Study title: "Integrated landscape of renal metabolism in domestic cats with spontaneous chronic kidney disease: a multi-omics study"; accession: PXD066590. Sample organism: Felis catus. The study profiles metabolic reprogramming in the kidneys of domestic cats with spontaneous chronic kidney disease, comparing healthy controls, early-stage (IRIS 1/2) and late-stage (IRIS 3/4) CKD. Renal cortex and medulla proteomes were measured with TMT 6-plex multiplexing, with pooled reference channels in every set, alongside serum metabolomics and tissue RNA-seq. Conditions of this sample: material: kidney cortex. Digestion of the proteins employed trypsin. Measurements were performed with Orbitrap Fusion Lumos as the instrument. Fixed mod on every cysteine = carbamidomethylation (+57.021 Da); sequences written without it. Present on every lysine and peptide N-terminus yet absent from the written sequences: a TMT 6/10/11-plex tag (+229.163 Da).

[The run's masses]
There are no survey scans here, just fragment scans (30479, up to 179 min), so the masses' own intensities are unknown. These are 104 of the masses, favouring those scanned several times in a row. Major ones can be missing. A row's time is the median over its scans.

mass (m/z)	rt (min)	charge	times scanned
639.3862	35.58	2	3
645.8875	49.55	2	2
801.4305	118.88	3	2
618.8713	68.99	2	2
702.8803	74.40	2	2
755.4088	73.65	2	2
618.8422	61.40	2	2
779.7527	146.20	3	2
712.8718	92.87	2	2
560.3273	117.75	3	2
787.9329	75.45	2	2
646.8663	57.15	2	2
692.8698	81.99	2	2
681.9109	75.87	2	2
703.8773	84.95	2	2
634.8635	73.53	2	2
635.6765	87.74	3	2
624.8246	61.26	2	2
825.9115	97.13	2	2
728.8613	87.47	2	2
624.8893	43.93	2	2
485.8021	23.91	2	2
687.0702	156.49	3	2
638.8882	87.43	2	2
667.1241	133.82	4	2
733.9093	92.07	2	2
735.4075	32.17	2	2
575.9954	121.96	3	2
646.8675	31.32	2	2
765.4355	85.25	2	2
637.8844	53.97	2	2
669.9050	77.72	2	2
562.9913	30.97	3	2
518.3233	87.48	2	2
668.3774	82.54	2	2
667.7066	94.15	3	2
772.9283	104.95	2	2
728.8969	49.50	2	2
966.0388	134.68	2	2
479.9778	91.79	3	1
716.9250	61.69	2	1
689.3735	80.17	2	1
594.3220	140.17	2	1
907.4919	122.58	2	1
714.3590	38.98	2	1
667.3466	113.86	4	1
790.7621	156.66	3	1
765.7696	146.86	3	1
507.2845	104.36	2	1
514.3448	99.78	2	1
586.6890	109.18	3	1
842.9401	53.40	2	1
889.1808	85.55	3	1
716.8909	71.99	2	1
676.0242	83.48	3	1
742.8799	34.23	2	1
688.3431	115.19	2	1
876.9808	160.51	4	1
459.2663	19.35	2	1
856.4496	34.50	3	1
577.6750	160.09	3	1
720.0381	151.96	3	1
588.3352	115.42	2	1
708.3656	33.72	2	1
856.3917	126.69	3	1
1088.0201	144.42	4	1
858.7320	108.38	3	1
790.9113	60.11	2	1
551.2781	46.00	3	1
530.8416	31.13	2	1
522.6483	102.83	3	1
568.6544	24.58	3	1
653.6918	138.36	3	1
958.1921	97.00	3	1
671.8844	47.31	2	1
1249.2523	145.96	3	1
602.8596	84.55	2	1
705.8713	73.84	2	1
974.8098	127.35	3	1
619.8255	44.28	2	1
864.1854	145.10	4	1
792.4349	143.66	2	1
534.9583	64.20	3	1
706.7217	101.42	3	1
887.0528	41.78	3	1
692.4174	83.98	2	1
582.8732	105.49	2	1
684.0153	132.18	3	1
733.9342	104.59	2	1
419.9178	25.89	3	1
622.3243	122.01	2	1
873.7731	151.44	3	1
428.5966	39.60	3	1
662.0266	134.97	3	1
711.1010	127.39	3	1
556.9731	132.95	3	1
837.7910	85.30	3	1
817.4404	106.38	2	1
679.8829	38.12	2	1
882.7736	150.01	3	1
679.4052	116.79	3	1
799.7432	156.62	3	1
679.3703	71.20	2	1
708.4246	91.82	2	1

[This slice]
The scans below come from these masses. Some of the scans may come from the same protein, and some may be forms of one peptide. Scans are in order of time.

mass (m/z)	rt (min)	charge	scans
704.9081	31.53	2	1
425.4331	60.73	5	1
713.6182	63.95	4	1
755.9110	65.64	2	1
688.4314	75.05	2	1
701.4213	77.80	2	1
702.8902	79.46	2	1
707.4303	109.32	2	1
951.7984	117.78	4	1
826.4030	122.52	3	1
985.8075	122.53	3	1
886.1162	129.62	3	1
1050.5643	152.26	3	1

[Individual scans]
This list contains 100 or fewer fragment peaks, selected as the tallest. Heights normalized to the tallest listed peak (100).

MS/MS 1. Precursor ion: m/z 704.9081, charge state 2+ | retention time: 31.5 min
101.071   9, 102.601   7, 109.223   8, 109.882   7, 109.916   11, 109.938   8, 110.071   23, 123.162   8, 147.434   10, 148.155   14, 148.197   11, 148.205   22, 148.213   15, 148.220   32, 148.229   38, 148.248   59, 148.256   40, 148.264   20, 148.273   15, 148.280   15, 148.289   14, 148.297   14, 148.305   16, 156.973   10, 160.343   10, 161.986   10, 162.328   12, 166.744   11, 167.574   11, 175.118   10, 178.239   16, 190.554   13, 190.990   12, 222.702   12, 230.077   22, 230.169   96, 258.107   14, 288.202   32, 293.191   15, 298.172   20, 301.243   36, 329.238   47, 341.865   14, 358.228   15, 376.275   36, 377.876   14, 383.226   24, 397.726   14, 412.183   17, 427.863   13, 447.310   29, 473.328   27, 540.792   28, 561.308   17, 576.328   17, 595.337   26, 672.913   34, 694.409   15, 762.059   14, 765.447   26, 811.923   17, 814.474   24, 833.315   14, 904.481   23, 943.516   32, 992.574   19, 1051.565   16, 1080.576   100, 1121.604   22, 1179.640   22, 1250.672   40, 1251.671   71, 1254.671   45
Best hit: VHEVAVQELR
Estimated confidence: confident, 99%
Next best: none found
Protein: Myosin heavy chain 14 (MYH14, A0ABI8A7B1)
Identified fragments: 1080.576 (y9), 230.169 (whole tag), 329.238 (b1), 301.243 (a1), 943.516 (y8), 288.202 (y2), 540.792 (y9++), 765.447 (b5), 595.337 (b3), 814.474 (y7), 383.226 (b5++), 110.071 (imm(H)), 1121.604 (b8), 992.574 (b7), 561.308 (b8++), 694.409 (b4), 175.118 (y1), 101.071 (imm(Q))

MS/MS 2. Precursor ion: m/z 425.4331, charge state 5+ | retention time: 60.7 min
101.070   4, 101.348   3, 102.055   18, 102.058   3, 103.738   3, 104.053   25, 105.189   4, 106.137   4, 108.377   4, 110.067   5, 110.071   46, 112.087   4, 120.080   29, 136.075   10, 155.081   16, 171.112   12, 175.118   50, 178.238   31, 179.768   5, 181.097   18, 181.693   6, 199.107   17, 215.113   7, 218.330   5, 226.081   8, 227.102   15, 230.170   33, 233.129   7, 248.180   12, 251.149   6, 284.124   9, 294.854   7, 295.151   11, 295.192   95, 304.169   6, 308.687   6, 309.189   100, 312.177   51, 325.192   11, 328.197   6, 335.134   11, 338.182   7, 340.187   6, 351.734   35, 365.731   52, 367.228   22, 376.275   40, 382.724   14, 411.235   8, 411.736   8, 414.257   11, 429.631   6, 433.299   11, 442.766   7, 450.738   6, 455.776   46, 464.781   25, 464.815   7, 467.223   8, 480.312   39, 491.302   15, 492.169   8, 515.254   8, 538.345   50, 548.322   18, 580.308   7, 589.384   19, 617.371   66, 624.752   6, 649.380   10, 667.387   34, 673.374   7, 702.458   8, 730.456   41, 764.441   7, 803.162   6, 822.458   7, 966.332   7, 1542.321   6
Best hit: HLHIPTMENGPELIHR
Estimated confidence: confident, 99%
Next best: none found
Protein: Branched-chain-amino-acid aminotransferase (BCAT2, A0ABI8AA92)
Identified fragments: 309.189 (b3++), 617.371 (b3), 365.731 (b4++), 312.177 (y2), 175.118 (y1), 538.345 (y4), 110.071 (imm(H)), 455.776 (b6-H2O++), 730.456 (b4), 480.312 (b2), 667.387 (y5), 230.170 (whole tag), 104.053 (imm(M)), 464.781 (b6++), 367.228 (b1), 102.055 (imm(E)), 181.097 (internal PT-H2O), 199.107 (internal PT), 155.081 (internal GP), 227.102 (internal PE), 382.724 (y6++), 171.112 (internal PT-CO), 295.151 (y2-NH3), 414.257 (b5++), 325.192 (y5-H2O++), 649.380 (y5-H2O), 284.124 (internal GPE), 702.458 (a4), 411.736 (y7++ isotope), 411.235 (y7++), 764.441 (y6), 251.149 (internal LH), 340.187 (internal PEL), 112.087 (imm(R-NH3))

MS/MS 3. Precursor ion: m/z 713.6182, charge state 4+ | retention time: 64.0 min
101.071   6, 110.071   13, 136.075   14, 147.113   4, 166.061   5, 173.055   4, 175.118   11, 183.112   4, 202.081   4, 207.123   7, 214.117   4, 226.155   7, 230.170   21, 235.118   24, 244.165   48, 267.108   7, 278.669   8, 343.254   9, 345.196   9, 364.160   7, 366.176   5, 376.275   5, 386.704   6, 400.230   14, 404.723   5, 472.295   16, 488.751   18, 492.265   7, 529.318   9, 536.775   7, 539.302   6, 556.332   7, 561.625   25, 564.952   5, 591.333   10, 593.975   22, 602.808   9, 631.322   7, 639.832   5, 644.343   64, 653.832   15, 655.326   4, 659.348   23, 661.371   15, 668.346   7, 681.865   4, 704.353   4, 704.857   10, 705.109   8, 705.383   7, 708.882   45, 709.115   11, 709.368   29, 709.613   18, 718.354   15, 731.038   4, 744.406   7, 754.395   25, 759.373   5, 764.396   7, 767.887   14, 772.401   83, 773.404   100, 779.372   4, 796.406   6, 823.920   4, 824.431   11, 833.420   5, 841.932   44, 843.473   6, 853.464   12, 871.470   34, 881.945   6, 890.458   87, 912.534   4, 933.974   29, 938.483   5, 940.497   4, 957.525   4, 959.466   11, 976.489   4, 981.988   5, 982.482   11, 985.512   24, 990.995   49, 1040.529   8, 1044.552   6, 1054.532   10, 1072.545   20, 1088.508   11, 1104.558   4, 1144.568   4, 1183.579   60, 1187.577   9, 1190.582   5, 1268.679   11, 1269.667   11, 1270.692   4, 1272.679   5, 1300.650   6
Best hit: LEGDQVNSPHEVLVEYQERPQR
Estimated confidence: confident, 99%
Next best: none found
Protein: Uridine phosphorylase 1 (UPP1, A0ABI7XSI2)
Identified fragments: 773.404 (y12++), 890.458 (y14++), 772.401 (b5), 644.343 (b4), 990.995 (y16++), 708.882 (y11++), 841.932 (y13++), 871.470 (b6), 933.974 (y15++), 709.368 (p-H2O++++ isotope), 754.395 (b5-H2O), 561.625 (y13+++), 985.512 (b7), 235.118 (internal PH), 659.348 (y10++), 593.975 (y14+++), 230.170 (whole tag), 1072.545 (b8), 709.613 (p-H2O++++ 2nd isotope), 488.751 (y7++), 472.295 (b2), 718.354 (b11++), 653.832 (b10++), 767.887 (b12++), 400.230 (y3), 136.075 (imm(Y)), 110.071 (imm(H)), 853.464 (b6-H2O), 175.118 (y1), 959.466 (y7-NH3), 982.482 (y16-NH3++), 1088.508 (y8-NH3), 709.115 (p-H2O++++), 824.431 (b13++), 1054.532 (b8-H2O), 1187.577 (y9-NH3), 529.318 (b3), 343.254 (b1), 602.808 (y9++), 1040.529 (y17++), 278.669 (y4++), 668.346 (y5-NH3), 207.123 (internal PH-CO), 364.160 (internal PHE), 556.332 (y4), 267.108 (internal HE), 764.396 (y12-H2O++), 744.406 (a5), 1044.552 (a8), 843.473 (a6), 539.302 (y4-NH3), 881.945 (y14-NH3++), 101.071 (imm(Q)), 796.406 (y6-NH3), 1300.650 (y10-NH3), 759.373 (b12-NH3++), 833.420 (y13-NH3++), 981.988 (y16-H2O++), 938.483 (b15++), 366.176 (internal HEV), 1190.582 (y20++), 202.081 (internal NS), 1104.558 (y18++), 976.489 (y7), 173.055 (internal GD), 214.117 (internal VN)

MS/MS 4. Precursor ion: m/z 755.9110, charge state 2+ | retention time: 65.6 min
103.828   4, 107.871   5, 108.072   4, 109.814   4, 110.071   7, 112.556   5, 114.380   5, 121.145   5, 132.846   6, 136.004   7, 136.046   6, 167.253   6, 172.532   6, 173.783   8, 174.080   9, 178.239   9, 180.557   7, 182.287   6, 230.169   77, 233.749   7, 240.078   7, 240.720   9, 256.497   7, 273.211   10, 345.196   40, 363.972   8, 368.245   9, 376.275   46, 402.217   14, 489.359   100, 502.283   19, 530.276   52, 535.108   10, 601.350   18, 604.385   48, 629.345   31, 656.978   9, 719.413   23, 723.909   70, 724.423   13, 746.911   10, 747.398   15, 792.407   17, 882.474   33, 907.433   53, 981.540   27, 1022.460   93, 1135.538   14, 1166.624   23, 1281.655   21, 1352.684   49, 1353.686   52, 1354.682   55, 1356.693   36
Best hit: DGQVYDDLK
Estimated confidence: confident, 99%
Next best: none found
Protein: N-acylglucosamine 2-epimerase (RENBP, A0ABI7VT83)
Identified fragments: 489.359 (y2), 1022.460 (b7), 230.169 (whole tag), 907.433 (b6), 530.276 (b3), 604.385 (y3), 376.275 (y1), 345.196 (b1), 882.474 (y5), 629.345 (b4), 981.540 (y6), 719.413 (y4), 1166.624 (y8), 502.283 (a3), 601.350 (a4), 792.407 (b5), 747.398 (p-NH3++), 1135.538 (b8), 402.217 (b2), 746.911 (p-H2O++)

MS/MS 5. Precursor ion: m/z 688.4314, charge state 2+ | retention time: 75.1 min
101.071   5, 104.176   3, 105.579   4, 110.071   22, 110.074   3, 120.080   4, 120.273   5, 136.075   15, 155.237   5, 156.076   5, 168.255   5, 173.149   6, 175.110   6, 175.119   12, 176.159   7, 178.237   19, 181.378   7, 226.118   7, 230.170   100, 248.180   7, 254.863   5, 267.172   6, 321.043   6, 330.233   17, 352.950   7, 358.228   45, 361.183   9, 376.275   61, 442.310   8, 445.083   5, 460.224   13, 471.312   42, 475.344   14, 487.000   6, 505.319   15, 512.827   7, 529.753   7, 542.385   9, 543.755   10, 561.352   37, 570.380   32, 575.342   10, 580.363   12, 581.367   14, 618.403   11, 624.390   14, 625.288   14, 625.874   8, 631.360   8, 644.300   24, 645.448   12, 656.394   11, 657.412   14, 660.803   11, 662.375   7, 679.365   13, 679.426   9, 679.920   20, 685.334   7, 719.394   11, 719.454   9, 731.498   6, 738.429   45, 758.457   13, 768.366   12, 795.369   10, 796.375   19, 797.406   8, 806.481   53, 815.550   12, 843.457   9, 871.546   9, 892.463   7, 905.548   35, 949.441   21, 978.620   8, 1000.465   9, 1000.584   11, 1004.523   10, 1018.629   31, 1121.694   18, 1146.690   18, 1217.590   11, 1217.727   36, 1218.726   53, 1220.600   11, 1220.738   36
Best hit: QLVSTLEK
Estimated confidence: confident, 99%
Next best: none found
Protein: Myosin heavy chain 14 (MYH14, A0ABI8A7B1)
Identified fragments: 230.170 (whole tag), 376.275 (y1), 806.481 (y5), 358.228 (b1), 471.312 (b2), 905.548 (y6), 570.380 (b3), 1018.629 (y7), 679.920 (p-NH3++), 330.233 (a1), 505.319 (y2), 657.412 (b4), 758.457 (b5), 1000.584 (b7), 618.403 (y3), 719.454 (y4), 679.426 (p-H2O++), 542.385 (a3), 871.546 (b6), 101.071 (imm(Q))

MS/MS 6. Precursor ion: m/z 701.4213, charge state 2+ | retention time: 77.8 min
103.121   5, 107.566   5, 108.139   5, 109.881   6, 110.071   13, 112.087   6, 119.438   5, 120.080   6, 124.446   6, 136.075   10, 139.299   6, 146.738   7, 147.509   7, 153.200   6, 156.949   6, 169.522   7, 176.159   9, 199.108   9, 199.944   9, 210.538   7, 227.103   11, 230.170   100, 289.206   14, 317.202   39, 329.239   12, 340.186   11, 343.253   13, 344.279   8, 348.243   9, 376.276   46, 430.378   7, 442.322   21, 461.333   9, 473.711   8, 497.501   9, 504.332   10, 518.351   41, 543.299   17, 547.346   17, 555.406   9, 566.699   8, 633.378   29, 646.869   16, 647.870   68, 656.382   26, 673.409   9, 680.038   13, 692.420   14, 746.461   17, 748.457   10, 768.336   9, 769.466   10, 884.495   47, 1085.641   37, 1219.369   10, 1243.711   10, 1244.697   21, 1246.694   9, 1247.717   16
Best hit: SPELLDAAK
Estimated confidence: confident, 99%
Next best: none found
Protein: N-acylglucosamine 2-epimerase (RENBP, A0ABI7VT83)
Identified fragments: 230.170 (whole tag), 884.495 (b6), 376.276 (y1), 518.351 (y3), 317.202 (b1), 1085.641 (y8), 633.378 (y4), 656.382 (b4), 543.299 (b3), 746.461 (y5), 289.206 (a1), 692.420 (p-H2O++), 340.186 (internal PEL), 769.466 (b5)

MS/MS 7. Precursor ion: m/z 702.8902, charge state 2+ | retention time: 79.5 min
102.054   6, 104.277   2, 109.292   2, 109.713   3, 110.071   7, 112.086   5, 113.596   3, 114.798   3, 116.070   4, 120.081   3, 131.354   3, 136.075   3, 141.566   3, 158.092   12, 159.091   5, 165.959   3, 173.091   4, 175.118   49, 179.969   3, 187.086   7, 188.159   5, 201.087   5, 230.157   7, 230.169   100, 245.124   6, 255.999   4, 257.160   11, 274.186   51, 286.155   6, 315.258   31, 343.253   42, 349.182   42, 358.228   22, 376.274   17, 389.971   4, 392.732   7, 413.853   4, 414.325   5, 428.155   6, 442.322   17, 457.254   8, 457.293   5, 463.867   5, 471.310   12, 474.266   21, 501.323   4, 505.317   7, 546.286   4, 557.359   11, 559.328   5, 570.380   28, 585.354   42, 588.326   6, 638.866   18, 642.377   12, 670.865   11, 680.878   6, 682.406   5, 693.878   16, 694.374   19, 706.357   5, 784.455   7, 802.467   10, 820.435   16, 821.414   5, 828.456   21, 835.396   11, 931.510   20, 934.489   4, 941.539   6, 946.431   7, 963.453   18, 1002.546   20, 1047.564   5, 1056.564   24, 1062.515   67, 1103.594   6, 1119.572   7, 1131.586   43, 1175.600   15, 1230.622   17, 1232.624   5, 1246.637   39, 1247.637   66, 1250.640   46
Best hit: IVQMTEAEVR
Estimated confidence: confident, 99%
Next best: none found
Protein: a variant or close relative of Serine/threonine-protein phosphatase (PPP1CA, A0ABI8A5X5)
Identified fragments: 230.169 (whole tag), 1062.515 (y9), 274.186 (y2), 175.118 (y1), 1131.586 (b8), 343.253 (b1), 315.258 (a1), 570.380 (b3), 474.266 (y4), 1002.546 (b7), 931.510 (b6), 694.374 (p-NH3++), 963.453 (y8), 442.322 (b2), 693.878 (p-H2O++), 158.092 (y1-NH3), 257.160 (y2-NH3), 835.396 (y7), 802.467 (b5), 946.431 (y8-NH3), 784.455 (b5-H2O), 1103.594 (a8), 102.054 (imm(E)), 201.087 (internal EA), 112.086 (imm(R-NH3)), 414.325 (a2), 173.091 (internal EA-CO)
Likely interfering peptide: INQGWLDSSR [z=2] - 349.182 (y3), 457.293 (b2), 585.354 (b3), 642.377 (b4), 828.456 (b5), 941.539 (b6), 1056.564 (b7), 1230.622 (b9)

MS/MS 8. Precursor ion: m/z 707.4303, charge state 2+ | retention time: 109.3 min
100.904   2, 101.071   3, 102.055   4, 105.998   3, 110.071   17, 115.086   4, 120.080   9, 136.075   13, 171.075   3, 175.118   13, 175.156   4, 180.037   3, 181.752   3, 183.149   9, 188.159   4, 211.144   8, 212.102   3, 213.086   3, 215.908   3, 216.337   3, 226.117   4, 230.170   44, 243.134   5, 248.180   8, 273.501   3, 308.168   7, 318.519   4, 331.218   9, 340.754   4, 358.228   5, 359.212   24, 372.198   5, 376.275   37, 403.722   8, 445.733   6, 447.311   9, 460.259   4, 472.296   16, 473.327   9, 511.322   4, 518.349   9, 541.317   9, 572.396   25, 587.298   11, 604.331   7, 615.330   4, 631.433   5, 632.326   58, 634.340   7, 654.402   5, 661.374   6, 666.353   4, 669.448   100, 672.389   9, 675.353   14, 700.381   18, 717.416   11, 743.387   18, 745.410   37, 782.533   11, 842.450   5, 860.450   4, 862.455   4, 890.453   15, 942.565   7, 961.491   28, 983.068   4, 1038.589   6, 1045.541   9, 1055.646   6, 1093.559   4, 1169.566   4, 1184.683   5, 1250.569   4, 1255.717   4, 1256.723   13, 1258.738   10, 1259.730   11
Best hit: ELCLPPVK
Estimated confidence: confident, 99%
Next best: none found
Protein: NIF system FeS cluster assembly NifU N-terminal domain-containing protein (ISCU, A0ABI8A817)
Identified fragments: 669.448 (y4), 632.326 (b3), 230.170 (whole tag), 745.410 (b4), 376.275 (y1), 572.396 (y3), 359.212 (b1), 472.296 (b2), 782.533 (y5), 717.416 (a4), 331.218 (a1), 183.149 (internal LP-CO), 211.144 (internal LP), 942.565 (y6), 604.331 (a3), 1055.646 (y7), 1038.589 (b7), 102.055 (imm(E))

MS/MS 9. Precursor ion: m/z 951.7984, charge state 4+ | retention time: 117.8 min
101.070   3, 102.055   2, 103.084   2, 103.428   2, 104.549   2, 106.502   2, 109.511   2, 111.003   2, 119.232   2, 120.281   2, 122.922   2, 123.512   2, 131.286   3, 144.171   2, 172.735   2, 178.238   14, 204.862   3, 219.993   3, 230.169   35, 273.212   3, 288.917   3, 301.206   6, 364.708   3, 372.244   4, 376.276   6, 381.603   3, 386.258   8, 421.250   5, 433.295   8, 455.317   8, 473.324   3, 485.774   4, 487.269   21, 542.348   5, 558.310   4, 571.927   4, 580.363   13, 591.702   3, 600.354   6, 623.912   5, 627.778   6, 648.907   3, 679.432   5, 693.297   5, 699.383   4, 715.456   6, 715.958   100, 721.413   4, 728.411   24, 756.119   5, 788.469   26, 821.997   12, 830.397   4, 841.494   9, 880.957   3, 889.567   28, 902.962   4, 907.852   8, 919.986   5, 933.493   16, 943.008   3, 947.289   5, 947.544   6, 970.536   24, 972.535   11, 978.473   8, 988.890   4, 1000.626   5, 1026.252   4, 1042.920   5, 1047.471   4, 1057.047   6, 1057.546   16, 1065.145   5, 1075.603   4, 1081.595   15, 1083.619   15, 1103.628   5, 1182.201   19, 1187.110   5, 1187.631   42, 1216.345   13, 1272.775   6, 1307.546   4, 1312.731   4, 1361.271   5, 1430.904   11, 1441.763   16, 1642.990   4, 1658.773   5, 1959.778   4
Best hit: AADLQLEITQEPHEKPDPSKPLVFGK
Estimated confidence: confident, 99%
Next best: none found
Protein: Branched-chain-amino-acid aminotransferase (BCAT2, A0ABI8AA92)
Identified fragments: 715.958 (y9++), 1187.631 (b17++), 230.169 (whole tag), 889.567 (y6), 788.469 (y15+++), 728.411 (b5), 970.536 (b7), 487.269 (b3), 1182.201 (y15++), 1441.763 (b11), 933.493 (internal PHEKPD), 1081.595 (b15++), 1083.619 (b8), 580.363 (y3), 821.997 (y11++), 972.535 (b20+++), 1430.904 (y9), 841.494 (b6), 455.317 (internal KP), 433.295 (y2), 907.852 (y18+++), 600.354 (b4), 947.544 (p-NH3++++), 301.206 (b1), 376.276 (y1), 756.119 (y14+++), 623.912 (y7++), 1000.626 (y12++), 679.432 (y4), 1065.145 (y13++), 947.289 (p-H2O++++), 542.348 (internal PSK), 1361.271 (y18++), 721.413 (internal PHEK), 1642.990 (y11), 1075.603 (b23+++), 372.244 (b2), 1026.252 (y21+++), 699.383 (internal EKPD), 1312.731 (b10), 902.962 (b14++), 273.212 (a1), 101.070 (imm(Q)), 102.055 (imm(E))

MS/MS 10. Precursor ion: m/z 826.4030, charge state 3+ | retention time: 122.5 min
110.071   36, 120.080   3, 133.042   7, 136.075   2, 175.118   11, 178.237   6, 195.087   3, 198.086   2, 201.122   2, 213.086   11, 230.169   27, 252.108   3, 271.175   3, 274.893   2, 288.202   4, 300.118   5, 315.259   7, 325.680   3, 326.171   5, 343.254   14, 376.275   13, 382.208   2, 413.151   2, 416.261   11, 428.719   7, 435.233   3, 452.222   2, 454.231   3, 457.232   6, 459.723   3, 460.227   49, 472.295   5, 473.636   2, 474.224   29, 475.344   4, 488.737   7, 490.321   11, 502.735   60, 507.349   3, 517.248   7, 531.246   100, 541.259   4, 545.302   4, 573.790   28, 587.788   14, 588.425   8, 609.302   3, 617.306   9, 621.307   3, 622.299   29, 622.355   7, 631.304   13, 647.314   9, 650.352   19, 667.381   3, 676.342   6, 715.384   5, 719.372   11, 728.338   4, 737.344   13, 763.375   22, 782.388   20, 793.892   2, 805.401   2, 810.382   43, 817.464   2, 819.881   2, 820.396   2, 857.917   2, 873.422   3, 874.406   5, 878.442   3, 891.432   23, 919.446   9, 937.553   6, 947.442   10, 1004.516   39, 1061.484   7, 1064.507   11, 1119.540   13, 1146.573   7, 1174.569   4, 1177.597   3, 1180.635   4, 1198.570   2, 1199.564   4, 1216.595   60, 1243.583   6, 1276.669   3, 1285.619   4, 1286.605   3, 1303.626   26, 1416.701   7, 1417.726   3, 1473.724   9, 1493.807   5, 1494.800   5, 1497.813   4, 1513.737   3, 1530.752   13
Best hit: IFCCHGGLSPDLQSMEQIR
Estimated confidence: confident, 99%
Next best: none found
Protein: Serine/threonine-protein phosphatase (PPP1CA, A0ABI8A5X5)
Identified fragments: 531.246 (b7++), 502.735 (b6++), 1216.595 (y10), 810.382 (b4), 1004.516 (y8), 110.071 (imm(H)), 622.299 (b9-H2O++), 474.224 (b5++), 230.169 (whole tag), 1303.626 (y11), 891.432 (y7), 763.375 (y6), 782.388 (a4), 650.352 (b3), 587.788 (b8++), 343.254 (b1), 737.344 (b11++), 1530.752 (y14), 631.304 (b9++), 1119.540 (y9), 213.086 (internal PD), 416.261 (y3), 175.118 (y1), 490.321 (b2), 947.442 (b5), 919.446 (a5), 1473.724 (y13), 1061.484 (b7), 622.355 (a3), 133.042 (imm(C(cam))), 1146.573 (a8), 1416.701 (y12), 315.259 (a1), 1243.583 (b9-H2O), 676.342 (y5), 300.118 (internal SPD), 326.171 (internal PDL), 874.406 (y7-NH3), 728.338 (b11-H2O++), 1285.619 (y11-H2O), 1174.569 (b8), 288.202 (y2), 541.259 (internal PDLQS), 1199.564 (y10-NH3), 545.302 (y4), 252.108 (internal HGG), 1513.737 (y14-NH3), 454.231 (internal PDLQ), 120.080 (imm(F)), 271.175 (y2-NH3), 195.087 (internal HG), 1286.605 (y11-NH3), 873.422 (y7-H2O), 793.892 (b12++), 201.122 (internal LS), 857.917 (b13++), 820.396 (p-H2O+++)

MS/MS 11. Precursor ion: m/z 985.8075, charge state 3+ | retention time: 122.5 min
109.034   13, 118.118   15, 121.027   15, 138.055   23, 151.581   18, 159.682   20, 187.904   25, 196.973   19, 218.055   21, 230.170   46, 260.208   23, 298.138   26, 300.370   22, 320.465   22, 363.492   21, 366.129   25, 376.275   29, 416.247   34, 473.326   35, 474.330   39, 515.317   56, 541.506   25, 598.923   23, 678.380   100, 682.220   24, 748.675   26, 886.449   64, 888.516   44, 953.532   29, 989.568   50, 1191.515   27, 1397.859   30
Best hit: WVYPLTPEANFTDSTTQNCTHSR picked at isotope +1
Estimated confidence: fairly confident, 90%
Next best: none found
Protein: Translation initiation factor eIF2B subunit epsilon (EIF2B5, A0ABI7ZZH3)
Identified fragments: 678.380 (b3), 515.317 (b2), 989.568 (b6), 230.170 (whole tag), 888.516 (b5), 416.247 (b1), 1191.515 (y10), 298.138 (internal PEA)

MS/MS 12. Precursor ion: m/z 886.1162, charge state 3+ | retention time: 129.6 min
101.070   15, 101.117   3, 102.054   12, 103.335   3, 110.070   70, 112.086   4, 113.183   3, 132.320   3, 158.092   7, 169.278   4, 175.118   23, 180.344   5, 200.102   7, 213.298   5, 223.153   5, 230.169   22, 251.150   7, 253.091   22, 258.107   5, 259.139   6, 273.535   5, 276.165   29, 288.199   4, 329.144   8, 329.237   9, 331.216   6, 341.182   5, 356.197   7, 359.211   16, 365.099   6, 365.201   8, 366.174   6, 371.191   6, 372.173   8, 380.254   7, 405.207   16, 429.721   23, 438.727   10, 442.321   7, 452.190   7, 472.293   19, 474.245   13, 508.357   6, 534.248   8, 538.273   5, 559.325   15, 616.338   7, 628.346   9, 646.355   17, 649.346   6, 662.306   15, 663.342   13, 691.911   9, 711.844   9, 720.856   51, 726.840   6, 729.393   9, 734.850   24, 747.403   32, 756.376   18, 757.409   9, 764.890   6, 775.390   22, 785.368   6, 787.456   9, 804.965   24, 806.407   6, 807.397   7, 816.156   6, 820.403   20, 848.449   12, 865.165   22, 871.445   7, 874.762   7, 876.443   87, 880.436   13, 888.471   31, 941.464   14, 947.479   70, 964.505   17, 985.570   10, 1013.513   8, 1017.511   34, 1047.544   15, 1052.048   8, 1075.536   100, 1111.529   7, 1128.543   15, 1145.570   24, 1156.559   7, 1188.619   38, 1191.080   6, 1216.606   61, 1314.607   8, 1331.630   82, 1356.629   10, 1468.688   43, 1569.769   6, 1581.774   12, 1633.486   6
Best hit: ELSSTEAQLHDAQELLQEETR
Estimated confidence: confident, 99%
Next best: none found
Protein: Myosin heavy chain 14 (MYH14, A0ABI8A7B1)
Identified fragments: 1075.536 (b8), 876.443 (b6), 1331.630 (y11), 110.070 (imm(H)), 947.479 (b7), 1216.606 (y10), 720.856 (b11++), 1468.688 (y12), 1188.619 (b9), 1017.511 (y8), 747.403 (b5), 888.471 (y7), 276.165 (y2), 734.850 (y12++), 1145.570 (y9), 175.118 (y1), 230.169 (whole tag), 775.390 (y6), 253.091 (internal HD), 820.403 (b13++), 472.293 (b2), 756.376 (b12++), 646.355 (b4), 359.211 (b1), 405.207 (y3), 559.325 (b3), 662.306 (y5), 101.070 (imm(Q)), 1128.543 (y9-NH3), 1047.544 (a8), 941.464 (b15++), 880.436 (p-NH3+++), 663.342 (b10++), 1581.774 (y13), 848.449 (a6), 102.054 (imm(E)), 729.393 (b5-H2O), 628.346 (b4-H2O), 711.844 (b11-H2O++), 1314.607 (y11-NH3), 534.248 (y4), 329.144 (internal EAQ), 158.092 (y1-NH3), 251.150 (internal LH), 871.445 (y7-NH3), 200.102 (internal AQ), 371.191 (internal QEL), 331.216 (a1), 366.174 (internal LHD), 1191.080 (b19++), 259.139 (y2-NH3), 258.107 (internal QE), 223.153 (internal LH-CO), 112.086 (imm(R-NH3))

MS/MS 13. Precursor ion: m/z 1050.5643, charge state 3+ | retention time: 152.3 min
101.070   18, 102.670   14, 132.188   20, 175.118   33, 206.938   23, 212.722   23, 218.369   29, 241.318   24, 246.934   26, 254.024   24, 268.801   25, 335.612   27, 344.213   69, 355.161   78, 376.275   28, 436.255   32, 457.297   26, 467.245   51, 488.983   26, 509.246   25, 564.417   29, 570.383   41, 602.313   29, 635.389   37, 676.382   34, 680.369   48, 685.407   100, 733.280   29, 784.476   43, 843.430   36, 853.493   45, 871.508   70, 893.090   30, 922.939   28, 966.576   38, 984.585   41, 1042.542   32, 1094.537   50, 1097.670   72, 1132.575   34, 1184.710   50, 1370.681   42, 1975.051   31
Best hit: NLIDVSLLSPEQLQYLNHYYQTIR
Estimated confidence: confident, 99%
Next best: none found
Protein: X-prolyl aminopeptidase 2 (XPNPEP2, A0ABI7W527)
Identified fragments: 685.407 (b4), 355.161 (internal PEQ), 1097.670 (b8), 871.508 (b6), 344.213 (b1), 1094.537 (y8), 1184.710 (b9), 680.369 (y5), 853.493 (b6-H2O), 784.476 (b5), 1370.681 (y10), 570.383 (b3), 984.585 (b7), 966.576 (b7-H2O), 843.430 (y6), 175.118 (y1), 457.297 (b2), 101.070 (imm(Q))

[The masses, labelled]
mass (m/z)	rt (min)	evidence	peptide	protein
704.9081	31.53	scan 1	VHEVAVQELR	MYH14
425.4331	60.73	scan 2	HLHIPTMENGPELIHR	BCAT2
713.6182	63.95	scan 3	LEGDQVNSPHEVLVEYQERPQR	UPP1
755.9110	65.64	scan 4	DGQVYDDLK	RENBP
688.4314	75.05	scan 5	QLVSTLEK	MYH14
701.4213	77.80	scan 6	SPELLDAAK	RENBP
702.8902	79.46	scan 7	IVQMTEAEVR	a variant or close relative of PPP1CA
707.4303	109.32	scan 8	ELCLPPVK	ISCU
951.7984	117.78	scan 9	AADLQLEITQEPHEKPDPSKPLVFGK	BCAT2
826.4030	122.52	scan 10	IFCCHGGLSPDLQSMEQIR	PPP1CA
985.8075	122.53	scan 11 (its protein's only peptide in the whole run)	WVYPLTPEANFTDSTTQNCTHSR picked at isotope +1	EIF2B5 (rests on one peptide)
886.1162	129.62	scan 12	ELSSTEAQLHDAQELLQEETR	MYH14
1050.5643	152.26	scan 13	NLIDVSLLSPEQLQYLNHYYQTIR	XPNPEP2

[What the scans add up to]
- Scans 1, 5 and 12: 3 peptides of Myosin heavy chain 14 (MYH14, A0ABI8A7B1). These scans cover residues 1157-1166, 1277-1297 and 1409-1416 of its 1949 residues.
- Scans 2 and 9: 2 peptides of Branched-chain-amino-acid aminotransferase (BCAT2, A0ABI8AA92). These scans cover residues 53-78 and 376-391 of its 412 residues.
- Scans 4 and 6: 2 peptides of N-acylglucosamine 2-epimerase (RENBP, A0ABI7VT83). These scans cover residues 77-85 and 109-117 of its 572 residues.
- Scans 7 and 10: 2 peptides of Serine/threonine-protein phosphatase (PPP1CA, A0ABI8A5X5) or of its close relatives.